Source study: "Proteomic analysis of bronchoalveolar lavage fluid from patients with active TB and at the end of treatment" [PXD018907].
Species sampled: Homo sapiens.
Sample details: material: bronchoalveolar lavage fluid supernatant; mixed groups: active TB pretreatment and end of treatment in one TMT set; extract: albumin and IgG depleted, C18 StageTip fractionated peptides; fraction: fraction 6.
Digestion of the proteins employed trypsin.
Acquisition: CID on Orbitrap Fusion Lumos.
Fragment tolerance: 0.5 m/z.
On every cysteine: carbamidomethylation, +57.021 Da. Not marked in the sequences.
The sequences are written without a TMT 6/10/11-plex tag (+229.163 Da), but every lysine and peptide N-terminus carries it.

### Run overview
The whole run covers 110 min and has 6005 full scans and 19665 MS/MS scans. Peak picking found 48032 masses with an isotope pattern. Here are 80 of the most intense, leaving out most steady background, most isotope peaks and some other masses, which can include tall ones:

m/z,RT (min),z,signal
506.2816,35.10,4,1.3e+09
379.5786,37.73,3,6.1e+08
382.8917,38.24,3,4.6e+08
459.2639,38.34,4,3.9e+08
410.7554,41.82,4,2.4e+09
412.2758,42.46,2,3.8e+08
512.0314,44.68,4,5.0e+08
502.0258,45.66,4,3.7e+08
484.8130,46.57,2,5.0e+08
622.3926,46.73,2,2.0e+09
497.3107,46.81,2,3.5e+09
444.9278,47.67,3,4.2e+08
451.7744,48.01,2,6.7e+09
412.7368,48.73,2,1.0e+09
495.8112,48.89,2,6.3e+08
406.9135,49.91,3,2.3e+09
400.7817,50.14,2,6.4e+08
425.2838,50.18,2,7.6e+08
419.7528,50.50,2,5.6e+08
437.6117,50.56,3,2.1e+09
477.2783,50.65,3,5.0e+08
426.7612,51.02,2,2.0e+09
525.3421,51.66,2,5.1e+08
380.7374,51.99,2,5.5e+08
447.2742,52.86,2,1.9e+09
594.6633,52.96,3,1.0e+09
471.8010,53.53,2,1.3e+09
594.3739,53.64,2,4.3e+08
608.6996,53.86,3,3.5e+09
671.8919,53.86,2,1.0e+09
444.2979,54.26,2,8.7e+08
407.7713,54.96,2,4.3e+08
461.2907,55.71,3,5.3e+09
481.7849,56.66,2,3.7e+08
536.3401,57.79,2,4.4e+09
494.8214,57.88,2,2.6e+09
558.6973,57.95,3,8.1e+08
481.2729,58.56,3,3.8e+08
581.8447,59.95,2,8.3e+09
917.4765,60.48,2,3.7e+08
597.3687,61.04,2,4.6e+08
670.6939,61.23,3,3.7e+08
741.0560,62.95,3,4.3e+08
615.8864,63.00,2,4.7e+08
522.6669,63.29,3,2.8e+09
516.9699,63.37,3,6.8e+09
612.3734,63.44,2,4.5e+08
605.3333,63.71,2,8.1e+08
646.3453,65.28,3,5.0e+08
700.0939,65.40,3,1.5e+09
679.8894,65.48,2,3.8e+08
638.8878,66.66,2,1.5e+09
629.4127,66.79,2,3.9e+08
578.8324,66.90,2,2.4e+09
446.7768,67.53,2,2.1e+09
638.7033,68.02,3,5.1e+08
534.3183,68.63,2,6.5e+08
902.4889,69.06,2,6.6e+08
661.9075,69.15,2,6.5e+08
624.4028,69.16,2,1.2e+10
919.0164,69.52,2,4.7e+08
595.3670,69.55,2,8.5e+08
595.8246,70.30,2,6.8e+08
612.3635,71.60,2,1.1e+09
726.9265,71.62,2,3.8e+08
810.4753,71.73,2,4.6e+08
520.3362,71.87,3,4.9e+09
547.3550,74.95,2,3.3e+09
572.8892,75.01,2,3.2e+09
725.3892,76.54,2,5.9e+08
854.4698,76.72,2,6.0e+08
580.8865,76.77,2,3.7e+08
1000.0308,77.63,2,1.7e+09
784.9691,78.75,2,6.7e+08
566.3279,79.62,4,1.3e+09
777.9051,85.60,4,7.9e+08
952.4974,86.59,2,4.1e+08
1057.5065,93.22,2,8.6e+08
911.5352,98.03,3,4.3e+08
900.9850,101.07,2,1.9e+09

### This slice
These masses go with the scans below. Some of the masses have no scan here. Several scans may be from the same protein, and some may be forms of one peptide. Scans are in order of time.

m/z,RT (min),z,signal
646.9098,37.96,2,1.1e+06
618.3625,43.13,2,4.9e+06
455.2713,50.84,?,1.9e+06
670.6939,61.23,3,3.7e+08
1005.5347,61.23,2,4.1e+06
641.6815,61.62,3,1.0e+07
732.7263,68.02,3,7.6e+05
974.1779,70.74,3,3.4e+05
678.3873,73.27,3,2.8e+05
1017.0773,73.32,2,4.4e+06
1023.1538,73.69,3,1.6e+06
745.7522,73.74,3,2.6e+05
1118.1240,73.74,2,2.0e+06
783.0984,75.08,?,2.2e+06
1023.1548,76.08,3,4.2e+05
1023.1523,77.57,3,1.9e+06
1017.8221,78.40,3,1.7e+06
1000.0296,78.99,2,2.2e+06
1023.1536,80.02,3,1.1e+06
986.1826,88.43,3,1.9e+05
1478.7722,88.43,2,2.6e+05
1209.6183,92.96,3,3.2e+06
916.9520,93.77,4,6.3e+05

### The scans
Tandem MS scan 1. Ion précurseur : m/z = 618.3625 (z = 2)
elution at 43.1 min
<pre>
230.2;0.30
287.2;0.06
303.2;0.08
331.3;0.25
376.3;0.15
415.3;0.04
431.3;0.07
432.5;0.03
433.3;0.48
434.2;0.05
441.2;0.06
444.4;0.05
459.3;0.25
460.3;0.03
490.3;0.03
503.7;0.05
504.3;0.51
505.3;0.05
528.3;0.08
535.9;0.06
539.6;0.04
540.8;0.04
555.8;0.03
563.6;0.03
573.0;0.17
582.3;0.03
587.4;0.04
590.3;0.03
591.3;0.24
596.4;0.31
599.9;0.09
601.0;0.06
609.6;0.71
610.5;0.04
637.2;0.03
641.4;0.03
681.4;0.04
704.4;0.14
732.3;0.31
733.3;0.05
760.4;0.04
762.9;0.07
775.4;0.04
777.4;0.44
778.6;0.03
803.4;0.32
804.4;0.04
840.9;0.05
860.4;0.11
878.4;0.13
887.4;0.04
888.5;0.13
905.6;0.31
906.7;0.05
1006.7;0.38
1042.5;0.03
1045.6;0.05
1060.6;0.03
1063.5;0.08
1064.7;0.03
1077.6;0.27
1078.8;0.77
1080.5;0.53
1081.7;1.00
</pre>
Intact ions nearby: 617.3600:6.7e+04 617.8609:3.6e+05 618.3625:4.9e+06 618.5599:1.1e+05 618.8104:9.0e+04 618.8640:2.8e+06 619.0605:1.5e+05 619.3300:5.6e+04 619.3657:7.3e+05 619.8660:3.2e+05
Best match: TQCLAGK (high, 95%)
Labelled peaks:
376.3	y1
433.3	y2
504.3	y3
777.4	y5
905.6	y6
331.3	b1
459.3	b2
732.3	b4
803.4	b5
860.4	b6
415.3	y2-H2O
760.4	y5-NH3
888.5	y6-NH3
303.2	a1
431.3	a2
591.3	a3
704.4	a4
775.4	a5
609.6	precursor-H2O++
434.2	y2 13C
460.3	b2 13C
505.3	y3 13C
733.3	b4 13C
778.6	y5 13C
804.4	b5 13C
906.7	y6 13C

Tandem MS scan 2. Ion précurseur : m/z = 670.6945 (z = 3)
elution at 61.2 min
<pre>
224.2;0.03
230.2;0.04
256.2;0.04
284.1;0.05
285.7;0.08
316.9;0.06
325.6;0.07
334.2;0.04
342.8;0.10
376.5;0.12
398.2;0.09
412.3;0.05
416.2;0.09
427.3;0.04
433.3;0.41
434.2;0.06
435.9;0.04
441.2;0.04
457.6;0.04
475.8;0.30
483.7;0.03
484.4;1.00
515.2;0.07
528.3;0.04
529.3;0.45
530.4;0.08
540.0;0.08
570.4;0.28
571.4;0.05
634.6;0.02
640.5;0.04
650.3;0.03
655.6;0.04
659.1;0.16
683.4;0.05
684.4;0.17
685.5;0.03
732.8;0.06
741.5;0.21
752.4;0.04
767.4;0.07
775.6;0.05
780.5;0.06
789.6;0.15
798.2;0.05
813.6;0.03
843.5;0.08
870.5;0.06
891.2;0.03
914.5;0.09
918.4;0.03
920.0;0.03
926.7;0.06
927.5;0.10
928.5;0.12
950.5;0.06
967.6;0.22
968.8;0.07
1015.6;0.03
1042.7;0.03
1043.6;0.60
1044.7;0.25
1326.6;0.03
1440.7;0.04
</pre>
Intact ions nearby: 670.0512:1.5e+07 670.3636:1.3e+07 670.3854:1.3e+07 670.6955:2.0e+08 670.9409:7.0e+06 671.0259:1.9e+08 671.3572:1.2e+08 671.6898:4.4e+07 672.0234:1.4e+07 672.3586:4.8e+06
Best match: SVLPGCAEPWNHGK (very high, 99%)
Labelled peaks:
433.3	y2
570.4	y3
285.7	y3++
684.4	y4
342.8	y4++
870.5	y5
435.9	y5++
967.6	y6
484.4	y6++
741.5	y11++
798.2	y12++
416.2	b2
529.3	b3
683.4	b5
843.5	b6
914.5	b7
1043.6	b8
1326.6	b10
1440.7	b11
789.6	b12++
950.5	y6-NH3
540.0	y7-H2O++
398.2	b2-H2O
780.5	b12-H2O++
434.2	y2 13C
530.4	b3 13C
571.4	y3 13C
685.5	y4 13C
968.8	y6 13C
1044.7	b8 13C

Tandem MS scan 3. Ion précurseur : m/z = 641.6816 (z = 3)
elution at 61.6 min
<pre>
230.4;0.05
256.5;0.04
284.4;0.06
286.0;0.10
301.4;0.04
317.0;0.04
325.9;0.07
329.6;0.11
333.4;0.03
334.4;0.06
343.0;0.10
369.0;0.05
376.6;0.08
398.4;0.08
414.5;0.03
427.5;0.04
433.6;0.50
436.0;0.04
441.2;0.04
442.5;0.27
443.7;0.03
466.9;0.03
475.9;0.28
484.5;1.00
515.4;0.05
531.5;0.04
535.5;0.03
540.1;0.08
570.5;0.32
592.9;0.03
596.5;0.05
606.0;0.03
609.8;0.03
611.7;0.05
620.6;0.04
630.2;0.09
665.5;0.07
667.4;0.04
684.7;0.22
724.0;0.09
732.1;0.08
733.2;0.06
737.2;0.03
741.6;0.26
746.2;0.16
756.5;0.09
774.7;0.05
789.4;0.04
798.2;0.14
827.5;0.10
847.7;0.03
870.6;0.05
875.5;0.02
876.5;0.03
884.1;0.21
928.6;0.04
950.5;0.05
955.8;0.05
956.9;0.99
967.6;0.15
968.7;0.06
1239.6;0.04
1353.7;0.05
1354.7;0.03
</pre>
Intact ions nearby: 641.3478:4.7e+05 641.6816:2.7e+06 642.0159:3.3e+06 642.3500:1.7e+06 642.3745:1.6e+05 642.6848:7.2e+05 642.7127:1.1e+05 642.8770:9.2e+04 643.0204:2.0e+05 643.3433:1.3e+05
Relative to scan 2, this peptide measures about 87.04 Da lighter. Shared peaks include that scan's y4, y4++, y5, y5++, y6, y6++, y11++ and y12++. Shifted by that mass: that scan's b2 to 329.6 (b1 here), b3 to 442.5 (b2 here), b5 to 596.5 (b4 here), b6 to 756.5 (b5 here), b7 to 827.5 (b6 here).
Best match: VLPGCAEPWNHGK (very high, 99%)
Labelled peaks:
376.6	y1
433.6	y2
570.5	y3
286.0	y3++
684.7	y4
343.0	y4++
870.6	y5
436.0	y5++
967.6	y6
484.5	y6++
741.6	y11++
798.2	y12++
329.6	b1
442.5	b2
596.5	b4
756.5	b5
827.5	b6
956.9	b7
620.6	b9++
746.2	b11++
774.7	b12++
301.4	a1
968.7	y6 13C

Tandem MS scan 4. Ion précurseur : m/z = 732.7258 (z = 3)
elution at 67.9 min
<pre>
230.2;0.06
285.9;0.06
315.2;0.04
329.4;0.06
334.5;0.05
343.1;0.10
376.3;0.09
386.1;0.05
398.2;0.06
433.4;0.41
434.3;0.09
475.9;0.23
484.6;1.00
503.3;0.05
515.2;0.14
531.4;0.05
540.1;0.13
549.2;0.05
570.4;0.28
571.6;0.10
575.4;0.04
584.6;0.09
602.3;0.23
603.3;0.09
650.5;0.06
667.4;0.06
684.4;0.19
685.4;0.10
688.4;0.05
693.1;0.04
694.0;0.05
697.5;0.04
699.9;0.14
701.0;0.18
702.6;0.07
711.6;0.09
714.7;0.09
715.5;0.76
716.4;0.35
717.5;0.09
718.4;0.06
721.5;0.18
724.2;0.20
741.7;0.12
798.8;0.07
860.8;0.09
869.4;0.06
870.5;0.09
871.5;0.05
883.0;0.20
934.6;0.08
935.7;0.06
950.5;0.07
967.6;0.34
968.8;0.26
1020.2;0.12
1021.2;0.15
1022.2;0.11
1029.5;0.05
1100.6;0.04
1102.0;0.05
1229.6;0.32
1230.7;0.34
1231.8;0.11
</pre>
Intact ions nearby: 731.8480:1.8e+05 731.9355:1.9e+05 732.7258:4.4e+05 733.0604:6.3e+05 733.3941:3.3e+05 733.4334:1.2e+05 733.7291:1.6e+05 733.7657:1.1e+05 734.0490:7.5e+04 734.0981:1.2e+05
Relative to scan 2, this peptide measures about 186.09 Da heavier. The peaks in common include scan 2's y2, y3, y3++, y4, y5, y6, y6++ and y11++. Shifted by that mass: that scan's b2 to 602.3 (b4 here), b3 to 715.5 (b5 here), b6 to 1029.5 (b8 here), b7 to 1100.6 (b9 here), b8 to 1229.6 (b10 here).
Best match: VSSVLPGCAEPWNHGK (very high, 99%)
Labelled peaks:
376.3	y1
433.4	y2
570.4	y3
285.9	y3++
684.4	y4
870.5	y5
967.6	y6
484.6	y6++
584.6	y8++
693.1	y10++
741.7	y11++
934.6	y15++
503.3	b3
602.3	b4
715.5	b5
1029.5	b8
515.2	b8++
1100.6	b9
1229.6	b10
667.4	y4-NH3
950.5	y6-NH3
575.4	y8-H2O++
398.2	b2-H2O
697.5	b5-H2O
434.3	y2 13C
603.3	b4 13C
685.4	y4 13C
716.4	b5 13C
871.5	y5 13C

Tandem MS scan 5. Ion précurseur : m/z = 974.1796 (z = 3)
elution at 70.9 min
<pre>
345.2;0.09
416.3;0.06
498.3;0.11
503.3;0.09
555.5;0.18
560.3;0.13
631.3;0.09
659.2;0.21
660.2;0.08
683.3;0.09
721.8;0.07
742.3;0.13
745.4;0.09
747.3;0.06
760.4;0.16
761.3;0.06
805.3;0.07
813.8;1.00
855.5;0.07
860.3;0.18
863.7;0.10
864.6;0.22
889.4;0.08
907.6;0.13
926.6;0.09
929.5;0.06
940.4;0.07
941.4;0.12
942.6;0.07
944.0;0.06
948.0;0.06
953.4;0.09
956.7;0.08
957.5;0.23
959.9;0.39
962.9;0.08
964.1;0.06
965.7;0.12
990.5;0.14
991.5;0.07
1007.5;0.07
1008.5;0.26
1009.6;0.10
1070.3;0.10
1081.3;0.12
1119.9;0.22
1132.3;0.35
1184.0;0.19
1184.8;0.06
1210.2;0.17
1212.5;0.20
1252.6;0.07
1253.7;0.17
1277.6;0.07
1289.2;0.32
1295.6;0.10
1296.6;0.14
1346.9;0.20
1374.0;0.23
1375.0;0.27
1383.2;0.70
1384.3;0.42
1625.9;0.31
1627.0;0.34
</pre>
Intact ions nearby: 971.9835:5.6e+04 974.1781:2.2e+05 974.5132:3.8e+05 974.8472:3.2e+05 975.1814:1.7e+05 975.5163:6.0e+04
Best match: DASGVTFTWTPSSGKSAVQGPPER (very high, 99%)
Labelled peaks:
498.3	y4
555.5	y5
683.3	y6
940.4	y9
1625.9	y14
813.8	y14++
1007.5	y17++
1081.3	y18++
345.2	b1
416.3	b2
503.3	b3
560.3	b4
659.2	b5
760.4	b6
907.6	b7
1008.5	b8
1295.6	b10
1070.3	b17++
1119.9	b18++
1184.0	b19++
1212.5	b20++
1374.0	b23++
948.0	y16-H2O++
742.3	b6-H2O
889.4	b7-H2O
990.5	b8-H2O
1277.6	b10-H2O
631.3	a5
660.2	b5 13C
761.3	b6 13C
991.5	b8-H2O 13C
1009.6	b8 13C
1627.0	y14 13C

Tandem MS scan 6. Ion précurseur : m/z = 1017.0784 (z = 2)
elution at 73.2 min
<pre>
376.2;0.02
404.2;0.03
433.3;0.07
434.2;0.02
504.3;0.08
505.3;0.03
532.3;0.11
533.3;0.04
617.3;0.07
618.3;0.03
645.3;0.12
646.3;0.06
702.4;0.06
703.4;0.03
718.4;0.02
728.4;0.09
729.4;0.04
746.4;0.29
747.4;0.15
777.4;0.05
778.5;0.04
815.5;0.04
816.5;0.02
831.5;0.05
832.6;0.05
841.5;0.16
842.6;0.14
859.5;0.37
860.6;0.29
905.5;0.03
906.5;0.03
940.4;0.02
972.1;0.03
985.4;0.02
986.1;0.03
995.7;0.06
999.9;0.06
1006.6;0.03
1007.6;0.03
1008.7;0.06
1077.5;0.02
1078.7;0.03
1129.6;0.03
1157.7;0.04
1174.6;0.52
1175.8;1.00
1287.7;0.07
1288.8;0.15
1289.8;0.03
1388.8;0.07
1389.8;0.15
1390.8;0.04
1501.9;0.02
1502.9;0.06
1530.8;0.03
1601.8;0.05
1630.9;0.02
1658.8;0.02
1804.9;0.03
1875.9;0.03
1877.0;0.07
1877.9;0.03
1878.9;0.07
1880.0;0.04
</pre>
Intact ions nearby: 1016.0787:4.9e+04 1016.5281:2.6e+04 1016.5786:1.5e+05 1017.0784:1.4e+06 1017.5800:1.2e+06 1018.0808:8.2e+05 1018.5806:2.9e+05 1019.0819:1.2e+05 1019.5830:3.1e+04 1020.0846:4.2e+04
Relative to scan 1, the neutral mass is about 797.43 Da heavier. Shared peaks include scan 1's y2, y5 and y6.
Best match: SSQLTLPATQCLAGK (very high, 99%)
Labelled peaks:
433.3	y2
777.4	y5
905.5	y6
1006.6	y7
1077.5	y8
1174.6	y9
1287.7	y10
815.5	y13++
404.2	b2
532.3	b3
645.3	b4
746.4	b5
859.5	b6
1157.7	y9-NH3
728.4	b5-H2O
841.5	b6-H2O
718.4	a5
831.5	a6
504.3	y3 or a3
434.2	y2 13C
533.3	b3 13C
646.3	b4 13C
747.4	b5 13C

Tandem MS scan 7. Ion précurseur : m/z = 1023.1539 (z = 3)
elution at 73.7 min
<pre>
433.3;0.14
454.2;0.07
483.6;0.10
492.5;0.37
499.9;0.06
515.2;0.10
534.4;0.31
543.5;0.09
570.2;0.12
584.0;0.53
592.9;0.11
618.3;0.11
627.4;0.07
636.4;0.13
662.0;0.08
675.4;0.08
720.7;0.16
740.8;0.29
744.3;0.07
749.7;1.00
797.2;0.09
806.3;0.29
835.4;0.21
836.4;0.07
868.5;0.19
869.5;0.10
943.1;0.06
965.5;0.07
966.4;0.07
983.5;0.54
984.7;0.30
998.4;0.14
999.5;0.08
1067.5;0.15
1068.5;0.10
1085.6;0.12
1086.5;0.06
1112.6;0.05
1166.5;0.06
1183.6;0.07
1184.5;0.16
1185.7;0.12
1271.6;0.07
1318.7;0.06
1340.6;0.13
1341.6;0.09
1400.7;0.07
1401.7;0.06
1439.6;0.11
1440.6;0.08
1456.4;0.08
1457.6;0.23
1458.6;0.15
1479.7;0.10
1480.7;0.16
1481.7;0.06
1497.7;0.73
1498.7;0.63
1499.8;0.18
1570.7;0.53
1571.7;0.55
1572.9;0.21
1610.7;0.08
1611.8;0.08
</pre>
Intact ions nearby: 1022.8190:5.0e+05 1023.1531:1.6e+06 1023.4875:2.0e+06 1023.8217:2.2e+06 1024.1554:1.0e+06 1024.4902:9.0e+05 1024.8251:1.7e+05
Best match: DLCGCYSVSSVLPGCAEPW(+15.99)NHGK (moderate, 65%)
Labelled peaks:
433.3	y2
983.5	y6
492.5	y6++
1112.6	y7
1183.6	y8
1400.7	y10
1497.7	y11
749.7	y11++
1610.7	y12
806.3	y12++
662.0	y16+++
618.3	b3
675.4	b4
835.4	b5
998.4	b6
1085.6	b7
1184.5	b8
1271.6	b9
636.4	b9++
1457.6	b11
1570.7	b12
868.5	y5-H2O
965.5	y6-H2O
1479.7	y11-H2O
1480.7	y11-NH3
1067.5	b7-H2O
1340.6	b10-H2O
836.4	b5 13C
869.5	y5-H2O 13C
984.7	y6 13C
999.5	b6 13C
1068.5	b7-H2O 13C
1086.5	b7 13C
1341.6	b10-H2O 13C
1401.7	y10 13C
1458.6	b11 13C
1481.7	y11-NH3 13C
1498.7	y11 13C
1571.7	b12 13C
1611.8	y12 13C

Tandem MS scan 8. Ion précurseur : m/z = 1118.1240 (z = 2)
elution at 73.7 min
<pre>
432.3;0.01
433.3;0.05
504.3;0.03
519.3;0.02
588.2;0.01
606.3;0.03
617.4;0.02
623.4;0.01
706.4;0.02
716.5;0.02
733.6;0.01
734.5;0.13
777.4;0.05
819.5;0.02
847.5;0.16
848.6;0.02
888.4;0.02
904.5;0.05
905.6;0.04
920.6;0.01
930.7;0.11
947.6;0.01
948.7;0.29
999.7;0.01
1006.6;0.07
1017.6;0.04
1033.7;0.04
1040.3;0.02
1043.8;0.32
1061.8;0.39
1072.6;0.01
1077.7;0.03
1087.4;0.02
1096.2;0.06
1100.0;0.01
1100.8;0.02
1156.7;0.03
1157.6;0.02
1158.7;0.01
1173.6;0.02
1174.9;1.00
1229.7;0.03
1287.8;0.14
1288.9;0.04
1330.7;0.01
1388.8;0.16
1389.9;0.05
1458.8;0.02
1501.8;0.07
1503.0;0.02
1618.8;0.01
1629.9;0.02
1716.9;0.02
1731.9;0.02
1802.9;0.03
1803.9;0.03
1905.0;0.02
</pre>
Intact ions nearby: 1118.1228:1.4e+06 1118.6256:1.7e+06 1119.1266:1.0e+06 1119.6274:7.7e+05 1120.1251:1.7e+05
Relative to scan 6, the neutral mass is about 202.09 Da heavier. Shared peaks include that scan's y2, y5, y7, y8, y9 and y10. Moved by the same mass: scan 6's b2 to 606.3 (b4 here), b3 to 734.5 (b5 here), b4 to 847.5 (b6 here), b5 to 948.7 (b7 here), b6 to 1061.8 (b8 here).
Best match: TTSSQLTLPATQCLAGK (very high, 99%)
Labelled peaks:
433.3	y2
504.3	y3
617.4	y4
777.4	y5
1006.6	y7
1077.7	y8
1174.9	y9
1287.8	y10
1388.8	y11
1501.8	y12
1629.9	y13
1716.9	y14
606.3	b4
734.5	b5
847.5	b6
948.7	b7
1061.8	b8
1229.7	b10
1458.8	b12
1618.8	b13
1731.9	b14
1802.9	b15
1156.7	y9-H2O
716.5	b5-H2O
930.7	b7-H2O
1043.8	b8-H2O
706.4	a5
819.5	a6
1033.7	a8
848.6	b6 13C
1288.9	y10 13C
1389.9	y11 13C
1503.0	y12 13C

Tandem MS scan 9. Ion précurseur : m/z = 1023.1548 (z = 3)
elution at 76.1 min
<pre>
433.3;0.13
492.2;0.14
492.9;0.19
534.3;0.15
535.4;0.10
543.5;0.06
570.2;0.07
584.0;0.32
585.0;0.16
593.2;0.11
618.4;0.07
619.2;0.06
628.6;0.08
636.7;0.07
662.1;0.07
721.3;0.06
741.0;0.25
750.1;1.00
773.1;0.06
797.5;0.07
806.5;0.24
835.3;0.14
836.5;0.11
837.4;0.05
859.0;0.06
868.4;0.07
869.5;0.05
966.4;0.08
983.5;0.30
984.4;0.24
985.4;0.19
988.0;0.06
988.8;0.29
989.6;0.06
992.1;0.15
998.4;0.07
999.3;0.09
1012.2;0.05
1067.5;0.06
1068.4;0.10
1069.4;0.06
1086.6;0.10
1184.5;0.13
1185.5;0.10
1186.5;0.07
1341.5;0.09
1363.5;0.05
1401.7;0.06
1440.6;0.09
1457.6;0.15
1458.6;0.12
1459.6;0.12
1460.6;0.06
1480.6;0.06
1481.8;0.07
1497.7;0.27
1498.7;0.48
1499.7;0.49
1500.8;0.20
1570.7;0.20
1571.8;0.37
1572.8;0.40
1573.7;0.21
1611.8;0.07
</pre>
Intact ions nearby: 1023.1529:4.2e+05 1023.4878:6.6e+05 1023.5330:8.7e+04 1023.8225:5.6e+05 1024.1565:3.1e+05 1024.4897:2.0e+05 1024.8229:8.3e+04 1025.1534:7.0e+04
Best match: DLCGCYSVSSVLPGCAEPW(+15.99)NHGK (very low, 35%)
Labelled peaks:
433.3	y2
570.2	y3
983.5	y6
492.2	y6++
1497.7	y11
992.1	y16++
618.4	b3
835.3	b5
998.4	b6
1184.5	b8
1457.6	b11
1570.7	b12
868.4	y5-H2O
966.4	y6-NH3
1480.6	y11-NH3
1067.5	b7-H2O
1068.4	b7-NH3
984.4	y6 13C
1069.4	b7-NH3 13C
1185.5	b8 13C
1458.6	b11 13C
1481.8	y11-NH3 13C

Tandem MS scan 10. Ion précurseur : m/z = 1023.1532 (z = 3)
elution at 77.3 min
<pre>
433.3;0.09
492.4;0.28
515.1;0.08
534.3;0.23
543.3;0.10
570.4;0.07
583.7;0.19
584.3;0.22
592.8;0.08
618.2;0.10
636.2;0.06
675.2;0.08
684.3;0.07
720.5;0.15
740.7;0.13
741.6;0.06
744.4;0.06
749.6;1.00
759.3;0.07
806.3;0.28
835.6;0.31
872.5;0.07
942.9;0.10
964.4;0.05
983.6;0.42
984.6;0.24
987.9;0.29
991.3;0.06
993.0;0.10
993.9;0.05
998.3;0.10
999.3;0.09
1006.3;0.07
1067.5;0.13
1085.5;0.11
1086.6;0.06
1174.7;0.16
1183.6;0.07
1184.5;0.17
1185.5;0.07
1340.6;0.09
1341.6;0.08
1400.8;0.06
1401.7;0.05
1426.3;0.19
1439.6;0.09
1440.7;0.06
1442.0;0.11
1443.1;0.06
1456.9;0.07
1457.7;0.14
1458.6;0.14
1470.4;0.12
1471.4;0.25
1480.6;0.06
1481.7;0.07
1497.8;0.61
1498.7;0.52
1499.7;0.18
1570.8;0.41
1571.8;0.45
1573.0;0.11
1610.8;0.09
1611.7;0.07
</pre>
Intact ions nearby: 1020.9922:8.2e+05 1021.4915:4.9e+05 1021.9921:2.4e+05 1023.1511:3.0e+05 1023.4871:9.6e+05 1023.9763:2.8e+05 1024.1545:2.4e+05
Relative to scan 4, this peptide measures about 871.28 Da heavier. Shared peaks include that scan's y2, y3 and y4.
Best match: DLCGCYSVSSVLPGCAEPW(+15.99)NHGK (low, 60%) / DLCGCYSVSSVLPGCAEP(+15.99)WNHGK (very low, 15%)
The site of the modification is ambiguous.
Labelled peaks (first sequence):
433.3	y2
570.4	y3
684.3	y4
983.6	y6
492.4	y6++
1400.8	y10
1497.8	y11
749.6	y11++
1610.8	y12
806.3	y12++
675.2	b4
835.6	b5
998.3	b6
1085.5	b7
543.3	b7++
1184.5	b8
1457.7	b11
1570.8	b12
1480.6	y11-NH3
1067.5	b7-H2O
1340.6	b10-H2O
720.5	b11-H2O++
942.9	b15++ or y15++
984.6	y6 13C
1086.6	b7 13C
1185.5	b8 13C
1341.6	b10-H2O 13C
1401.7	y10 13C
1458.6	b11 13C
1481.7	y11-NH3 13C
1498.7	y11 13C
1571.8	b12 13C
1611.7	y12 13C

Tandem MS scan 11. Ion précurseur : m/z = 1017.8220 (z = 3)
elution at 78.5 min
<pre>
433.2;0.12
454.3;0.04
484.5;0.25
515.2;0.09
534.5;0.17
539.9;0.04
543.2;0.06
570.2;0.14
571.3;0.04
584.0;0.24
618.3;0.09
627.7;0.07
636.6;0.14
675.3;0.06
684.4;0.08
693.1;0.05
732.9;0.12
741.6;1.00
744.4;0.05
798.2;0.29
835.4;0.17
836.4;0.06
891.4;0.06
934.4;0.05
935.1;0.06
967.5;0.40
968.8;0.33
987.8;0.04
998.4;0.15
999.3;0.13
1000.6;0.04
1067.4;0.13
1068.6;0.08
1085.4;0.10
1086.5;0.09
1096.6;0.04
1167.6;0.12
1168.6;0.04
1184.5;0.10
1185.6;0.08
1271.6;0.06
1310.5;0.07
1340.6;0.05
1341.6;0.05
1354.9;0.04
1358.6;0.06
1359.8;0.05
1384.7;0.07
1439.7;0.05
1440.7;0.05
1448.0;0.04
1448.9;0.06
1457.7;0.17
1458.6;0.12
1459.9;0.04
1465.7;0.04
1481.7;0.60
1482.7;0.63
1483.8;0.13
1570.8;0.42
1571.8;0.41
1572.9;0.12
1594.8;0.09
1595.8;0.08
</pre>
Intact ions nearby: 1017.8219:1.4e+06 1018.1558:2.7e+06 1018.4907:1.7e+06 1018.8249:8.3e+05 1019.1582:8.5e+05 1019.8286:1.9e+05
Relative to scan 4, this peptide measures about 855.29 Da heavier. Recurring here: scan 4's y2, y3, y4, y6, y6++, y10++ and y11++. Moved by the same mass: scan 4's b3 to 1358.6 (b10 here), b4 to 1457.7 (b11 here), b5 to 1570.8 (b12 here).
Best match: DLCGCYSVSSVLPGCAEPWNHGK (very high, 99%)
Labelled peaks:
433.2	y2
570.2	y3
684.4	y4
967.5	y6
484.5	y6++
1096.6	y7
1167.6	y8
1384.7	y10
693.1	y10++
1481.7	y11
741.6	y11++
1594.8	y12
798.2	y12++
618.3	b3
675.3	b4
835.4	b5
998.4	b6
1085.4	b7
1184.5	b8
1271.6	b9
1358.6	b10
1457.7	b11
1570.8	b12
1067.4	b7-H2O
1340.6	b10-H2O
1439.7	b11-H2O
571.3	y3 13C
836.4	b5 13C
1068.6	b7-H2O 13C
1086.5	b7 13C
1168.6	y8 13C
1185.6	b8 13C
1341.6	b10-H2O 13C
1359.8	b10 13C
1440.7	b11-H2O 13C
1458.6	b11 13C
1482.7	y11 13C
1571.8	b12 13C
1595.8	y12 13C

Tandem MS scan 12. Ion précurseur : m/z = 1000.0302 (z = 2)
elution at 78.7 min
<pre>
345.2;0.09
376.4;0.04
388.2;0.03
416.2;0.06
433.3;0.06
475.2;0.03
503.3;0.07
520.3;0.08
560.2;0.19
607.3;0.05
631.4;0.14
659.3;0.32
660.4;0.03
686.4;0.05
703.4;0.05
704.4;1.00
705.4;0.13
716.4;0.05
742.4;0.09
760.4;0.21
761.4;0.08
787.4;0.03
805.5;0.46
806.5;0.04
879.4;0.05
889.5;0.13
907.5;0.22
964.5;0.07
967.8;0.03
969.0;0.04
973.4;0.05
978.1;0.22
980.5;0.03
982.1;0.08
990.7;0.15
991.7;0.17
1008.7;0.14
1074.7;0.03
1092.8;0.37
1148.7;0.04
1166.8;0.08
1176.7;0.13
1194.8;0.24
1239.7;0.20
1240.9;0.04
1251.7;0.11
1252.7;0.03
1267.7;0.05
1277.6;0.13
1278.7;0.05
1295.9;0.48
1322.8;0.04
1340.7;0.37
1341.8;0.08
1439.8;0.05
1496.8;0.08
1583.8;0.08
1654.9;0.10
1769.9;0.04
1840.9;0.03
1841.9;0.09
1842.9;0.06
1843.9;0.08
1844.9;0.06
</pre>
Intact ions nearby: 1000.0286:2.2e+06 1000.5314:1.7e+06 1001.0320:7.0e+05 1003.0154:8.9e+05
Relative to scan 5, the neutral mass is about 921.47 Da lighter. Recurring here: scan 5's b1, b4, b5, b6, b7, b8 and b10. Moved by the same mass: that scan's y14 to 704.4 (y5 here).
Best match: DASGVTFTWTPSSGK (very high, 99%)
Labelled peaks:
376.4	y1
433.3	y2
520.3	y3
607.3	y4
704.4	y5
805.5	y6
1092.8	y8
1239.7	y9
1340.7	y10
1439.8	y11
1496.8	y12
1583.8	y13
1654.9	y14
345.2	b1
560.2	b4
659.3	b5
760.4	b6
907.5	b7
1008.7	b8
1194.8	b9
1295.9	b10
686.4	y5-H2O
787.4	y6-H2O
973.4	y7-H2O
1074.7	y8-H2O
1322.8	y10-H2O
742.4	b6-H2O
889.5	b7-H2O
1176.7	b9-H2O
1277.6	b10-H2O
388.2	a2
475.2	a3
631.4	a5
879.4	a7
980.5	a8
1267.7	a10
660.4	b5 13C
705.4	y5 13C
761.4	b6 13C
806.5	y6 13C
1240.9	y9 13C
1278.7	b10-H2O 13C
1341.8	y10 13C

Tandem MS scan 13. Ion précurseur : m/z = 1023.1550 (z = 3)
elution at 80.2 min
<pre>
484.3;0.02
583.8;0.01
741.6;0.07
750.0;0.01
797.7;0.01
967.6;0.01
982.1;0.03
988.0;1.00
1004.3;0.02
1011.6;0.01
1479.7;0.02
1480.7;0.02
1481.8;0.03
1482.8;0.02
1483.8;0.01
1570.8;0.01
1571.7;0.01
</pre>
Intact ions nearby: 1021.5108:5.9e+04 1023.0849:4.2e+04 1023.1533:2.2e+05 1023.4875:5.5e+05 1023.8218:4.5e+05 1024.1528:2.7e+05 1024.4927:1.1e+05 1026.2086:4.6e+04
Best match: unassigned

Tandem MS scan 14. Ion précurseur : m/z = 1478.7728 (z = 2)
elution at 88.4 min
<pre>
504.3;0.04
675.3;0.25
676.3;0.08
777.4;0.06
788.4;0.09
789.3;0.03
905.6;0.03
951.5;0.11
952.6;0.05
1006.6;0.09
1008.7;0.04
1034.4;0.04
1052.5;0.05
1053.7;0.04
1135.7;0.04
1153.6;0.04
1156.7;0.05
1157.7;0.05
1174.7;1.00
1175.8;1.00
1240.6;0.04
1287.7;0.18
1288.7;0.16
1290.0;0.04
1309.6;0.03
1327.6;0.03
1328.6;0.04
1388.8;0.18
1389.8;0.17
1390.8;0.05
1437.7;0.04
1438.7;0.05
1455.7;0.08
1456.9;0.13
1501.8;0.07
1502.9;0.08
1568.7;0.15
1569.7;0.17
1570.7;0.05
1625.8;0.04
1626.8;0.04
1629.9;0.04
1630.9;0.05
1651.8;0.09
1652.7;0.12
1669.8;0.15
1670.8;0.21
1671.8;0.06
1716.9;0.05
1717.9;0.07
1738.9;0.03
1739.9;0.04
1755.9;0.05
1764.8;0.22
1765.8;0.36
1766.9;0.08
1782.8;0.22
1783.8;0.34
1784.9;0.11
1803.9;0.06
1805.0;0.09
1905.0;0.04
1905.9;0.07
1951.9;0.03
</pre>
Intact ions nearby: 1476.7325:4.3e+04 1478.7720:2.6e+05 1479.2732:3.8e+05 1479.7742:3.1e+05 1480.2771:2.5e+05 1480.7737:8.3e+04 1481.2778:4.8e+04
Relative to scan 8, the neutral mass is about 721.30 Da heavier. The peaks in common include scan 8's y5, y7, y9, y10, y11, y12, y13 and y14. Moved by the same mass: that scan's b4 to 1327.6 (b11 here), b5 to 1455.7 (b12 here), b6 to 1568.7 (b13 here), b7 to 1669.8 (b14 here), b8 to 1782.8 (b15 here).
Best match: DASGDLYTTSSQLTLPATQCLAGK (very high, 99%)
Labelled peaks:
504.3	y3
777.4	y5
905.6	y6
1006.6	y7
1174.7	y9
1287.7	y10
1388.8	y11
1501.8	y12
1629.9	y13
1716.9	y14
1803.9	y15
1905.0	y16
675.3	b5
788.4	b6
951.5	b7
1052.5	b8
1153.6	b9
1240.6	b10
1327.6	b11
1455.7	b12
1568.7	b13
1669.8	b14
1782.8	b15
1156.7	y9-H2O
1034.4	b8-H2O
1309.6	b11-H2O
1437.7	b12-H2O
1438.7	b12-NH3
1651.8	b14-H2O
1652.7	b14-NH3
1764.8	b15-H2O
1765.8	b15-NH3
676.3	b5 13C
789.3	b6 13C
952.6	b7 13C
1288.7	y10 13C
1389.8	y11 13C
1569.7	b13 13C
1630.9	y13 13C
1717.9	y14 13C
1766.9	b15-NH3 13C

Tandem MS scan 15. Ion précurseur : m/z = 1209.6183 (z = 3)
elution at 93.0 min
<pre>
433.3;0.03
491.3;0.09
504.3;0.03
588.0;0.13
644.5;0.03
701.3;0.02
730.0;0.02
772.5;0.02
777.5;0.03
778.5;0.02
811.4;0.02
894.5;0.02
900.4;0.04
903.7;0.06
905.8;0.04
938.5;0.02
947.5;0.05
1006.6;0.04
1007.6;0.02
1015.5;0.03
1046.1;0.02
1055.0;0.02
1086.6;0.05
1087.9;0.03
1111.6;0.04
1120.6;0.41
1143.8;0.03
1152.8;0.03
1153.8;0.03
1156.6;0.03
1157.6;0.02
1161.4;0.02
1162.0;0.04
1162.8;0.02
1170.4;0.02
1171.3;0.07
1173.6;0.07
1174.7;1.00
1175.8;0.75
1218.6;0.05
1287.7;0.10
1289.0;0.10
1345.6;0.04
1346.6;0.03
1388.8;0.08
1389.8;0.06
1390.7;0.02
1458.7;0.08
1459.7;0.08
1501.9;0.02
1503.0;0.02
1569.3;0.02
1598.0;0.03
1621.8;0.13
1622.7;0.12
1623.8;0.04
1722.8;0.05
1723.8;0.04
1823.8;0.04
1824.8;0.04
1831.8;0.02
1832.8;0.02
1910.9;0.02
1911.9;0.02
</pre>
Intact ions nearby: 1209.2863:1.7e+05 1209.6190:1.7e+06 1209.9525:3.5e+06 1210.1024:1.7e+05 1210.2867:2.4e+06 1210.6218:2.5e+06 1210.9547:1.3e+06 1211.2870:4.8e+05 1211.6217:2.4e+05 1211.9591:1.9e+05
Relative to scan 14, the neutral mass is about 670.30 Da heavier. Recurring here: scan 14's y3, y5, y7, y9, y10, y11 and y12. Shifted by that mass: scan 14's b5 to 1345.6 (b11 here), b6 to 1458.7 (b12 here), b7 to 1621.8 (b13 here), b8 to 1722.8 (b14 here), b9 to 1823.8 (b15 here).
Best match: NFPPSQDASGDLYTTSSQLTLPATQCLAGK (very high, 99%)
Labelled peaks:
433.3	y2
504.3	y3
777.5	y5
1006.6	y7
1174.7	y9
588.0	y9++
1287.7	y10
644.5	y10++
1388.8	y11
1501.9	y12
491.3	b2
772.5	b5
900.4	b6
1015.5	b7
1086.6	b8
1173.6	b9
1345.6	b11
1458.7	b12
1621.8	b13
1722.8	b14
1823.8	b15
1910.9	b16
1156.6	y9-H2O
778.5	y5 13C
1007.6	y7 13C
1157.6	y9-H2O 13C
1175.8	y9 13C
1346.6	b11 13C
1389.8	y11 13C
1459.7	b12 13C
1503.0	y12 13C
1622.7	b13 13C
1723.8	b14 13C
1824.8	b15 13C
1911.9	b16 13C

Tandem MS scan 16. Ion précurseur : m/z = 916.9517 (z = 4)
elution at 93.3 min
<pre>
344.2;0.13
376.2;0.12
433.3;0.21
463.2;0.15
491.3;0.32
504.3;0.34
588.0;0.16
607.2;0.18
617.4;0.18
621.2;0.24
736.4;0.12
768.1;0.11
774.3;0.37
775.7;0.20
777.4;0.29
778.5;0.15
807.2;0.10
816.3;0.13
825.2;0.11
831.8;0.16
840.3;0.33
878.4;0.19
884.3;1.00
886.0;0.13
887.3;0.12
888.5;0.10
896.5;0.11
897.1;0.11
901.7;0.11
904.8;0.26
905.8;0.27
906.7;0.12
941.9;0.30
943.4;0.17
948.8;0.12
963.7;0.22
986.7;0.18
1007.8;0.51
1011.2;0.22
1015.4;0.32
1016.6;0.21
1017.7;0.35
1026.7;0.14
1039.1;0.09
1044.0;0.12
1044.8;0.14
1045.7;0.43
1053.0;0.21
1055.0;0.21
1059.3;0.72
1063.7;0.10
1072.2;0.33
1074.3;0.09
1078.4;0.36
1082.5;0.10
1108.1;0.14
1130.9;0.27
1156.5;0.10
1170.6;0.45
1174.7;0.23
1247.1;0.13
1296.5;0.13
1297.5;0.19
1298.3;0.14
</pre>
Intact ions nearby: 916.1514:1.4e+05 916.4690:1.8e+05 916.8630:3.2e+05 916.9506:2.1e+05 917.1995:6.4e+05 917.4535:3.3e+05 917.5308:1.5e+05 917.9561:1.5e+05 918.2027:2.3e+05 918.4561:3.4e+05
Best match: unknown

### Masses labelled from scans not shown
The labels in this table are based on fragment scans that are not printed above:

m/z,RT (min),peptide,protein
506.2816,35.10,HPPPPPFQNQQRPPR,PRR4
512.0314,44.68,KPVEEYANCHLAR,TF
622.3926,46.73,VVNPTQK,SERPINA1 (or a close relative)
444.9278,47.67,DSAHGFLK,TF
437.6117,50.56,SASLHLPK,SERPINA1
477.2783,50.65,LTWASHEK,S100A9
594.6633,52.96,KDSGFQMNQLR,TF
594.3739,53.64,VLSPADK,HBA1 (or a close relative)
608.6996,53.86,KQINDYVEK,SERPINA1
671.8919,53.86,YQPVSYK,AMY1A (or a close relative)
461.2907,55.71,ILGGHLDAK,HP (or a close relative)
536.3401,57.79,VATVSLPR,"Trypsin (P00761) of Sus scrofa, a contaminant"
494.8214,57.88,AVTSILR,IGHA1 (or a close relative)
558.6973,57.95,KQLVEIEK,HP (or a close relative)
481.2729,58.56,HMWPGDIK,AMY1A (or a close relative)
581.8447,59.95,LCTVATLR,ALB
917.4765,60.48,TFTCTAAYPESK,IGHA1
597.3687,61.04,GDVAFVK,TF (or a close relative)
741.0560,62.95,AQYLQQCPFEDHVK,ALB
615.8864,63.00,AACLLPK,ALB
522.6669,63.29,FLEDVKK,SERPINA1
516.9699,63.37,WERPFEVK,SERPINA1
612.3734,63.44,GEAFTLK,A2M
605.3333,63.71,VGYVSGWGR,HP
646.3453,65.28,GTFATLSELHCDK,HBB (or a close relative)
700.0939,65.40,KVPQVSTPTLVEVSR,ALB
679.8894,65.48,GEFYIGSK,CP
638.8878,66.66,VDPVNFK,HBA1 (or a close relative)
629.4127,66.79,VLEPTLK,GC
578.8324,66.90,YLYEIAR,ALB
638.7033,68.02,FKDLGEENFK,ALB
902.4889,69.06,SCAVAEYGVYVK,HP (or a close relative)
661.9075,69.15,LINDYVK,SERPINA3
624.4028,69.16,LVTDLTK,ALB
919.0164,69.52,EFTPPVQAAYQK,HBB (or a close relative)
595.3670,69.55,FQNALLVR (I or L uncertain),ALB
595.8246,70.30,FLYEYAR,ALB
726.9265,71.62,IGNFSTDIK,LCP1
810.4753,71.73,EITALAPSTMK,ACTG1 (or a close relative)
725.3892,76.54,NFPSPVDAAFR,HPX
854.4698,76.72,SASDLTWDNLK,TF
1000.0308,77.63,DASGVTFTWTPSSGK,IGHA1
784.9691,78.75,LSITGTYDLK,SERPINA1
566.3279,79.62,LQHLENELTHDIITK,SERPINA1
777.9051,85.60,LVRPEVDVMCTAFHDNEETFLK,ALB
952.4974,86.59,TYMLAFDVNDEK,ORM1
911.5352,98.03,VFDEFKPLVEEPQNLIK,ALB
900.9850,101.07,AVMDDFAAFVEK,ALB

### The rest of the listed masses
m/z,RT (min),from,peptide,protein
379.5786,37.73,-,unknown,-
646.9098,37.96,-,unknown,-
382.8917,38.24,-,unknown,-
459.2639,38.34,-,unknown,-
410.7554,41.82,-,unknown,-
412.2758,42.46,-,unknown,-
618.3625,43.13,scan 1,TQCLAGK,IGHA1
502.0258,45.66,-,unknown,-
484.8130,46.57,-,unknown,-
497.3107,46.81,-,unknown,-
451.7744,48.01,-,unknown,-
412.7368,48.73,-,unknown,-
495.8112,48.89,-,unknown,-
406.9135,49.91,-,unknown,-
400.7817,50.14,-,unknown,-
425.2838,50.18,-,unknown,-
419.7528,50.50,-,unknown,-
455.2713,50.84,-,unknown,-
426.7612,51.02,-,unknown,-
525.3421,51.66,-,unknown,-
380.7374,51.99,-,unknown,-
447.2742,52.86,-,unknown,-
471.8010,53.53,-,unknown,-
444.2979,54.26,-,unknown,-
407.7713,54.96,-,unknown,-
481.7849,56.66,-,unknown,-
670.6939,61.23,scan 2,SVLPGCAEPWNHGK,IGHA1
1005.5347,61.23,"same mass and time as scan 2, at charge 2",SVLPGCAEPWNHGK,IGHA1
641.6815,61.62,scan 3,VLPGCAEPWNHGK,IGHA1
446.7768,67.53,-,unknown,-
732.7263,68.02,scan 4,VSSVLPGCAEPWNHGK,IGHA1
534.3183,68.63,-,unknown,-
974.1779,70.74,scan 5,DASGVTFTWTPSSGKSAVQGPPER,IGHA1
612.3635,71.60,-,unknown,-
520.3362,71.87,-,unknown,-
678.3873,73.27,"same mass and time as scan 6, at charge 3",SSQLTLPATQCLAGK,IGHA1
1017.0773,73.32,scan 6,SSQLTLPATQCLAGK,IGHA1
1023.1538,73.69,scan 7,DLCGCYSVSSVLPGCAEPW(+15.99)NHGK (uncertain),"IGHA1, if the peptide is right"
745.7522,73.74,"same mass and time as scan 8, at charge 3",TTSSQLTLPATQCLAGK,IGHA1
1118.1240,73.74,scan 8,TTSSQLTLPATQCLAGK,IGHA1
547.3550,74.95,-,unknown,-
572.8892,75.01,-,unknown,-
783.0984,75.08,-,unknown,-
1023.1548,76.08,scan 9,DLCGCYSVSSVLPGCAEPW(+15.99)NHGK (only a guess),"IGHA1, if the peptide is right"
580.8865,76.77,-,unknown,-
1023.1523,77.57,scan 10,DLCGCYSVSSVLPGCAEPW(+15.99)NHGK (uncertain),"IGHA1, if the peptide is right"
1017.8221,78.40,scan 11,DLCGCYSVSSVLPGCAEPWNHGK,IGHA1
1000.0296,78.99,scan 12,DASGVTFTWTPSSGK,IGHA1
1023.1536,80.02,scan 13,unknown,-
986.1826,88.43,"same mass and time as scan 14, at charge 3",DASGDLYTTSSQLTLPATQCLAGK,IGHA1
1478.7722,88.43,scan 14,DASGDLYTTSSQLTLPATQCLAGK,IGHA1
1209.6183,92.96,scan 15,NFPPSQDASGDLYTTSSQLTLPATQCLAGK,IGHA1
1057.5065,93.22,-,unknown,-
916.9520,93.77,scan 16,unknown,-

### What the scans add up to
- Scans 1, 2, 3, 4, 5, 6, 8, 11, 12, 14 and 15: 11 peptides of Immunoglobulin heavy constant alpha 1 (IGHA1, P01876). These scans cover residues 52-81 and 154-200 of its 398 residues. Scans 7, 9 and 10 may belong here too.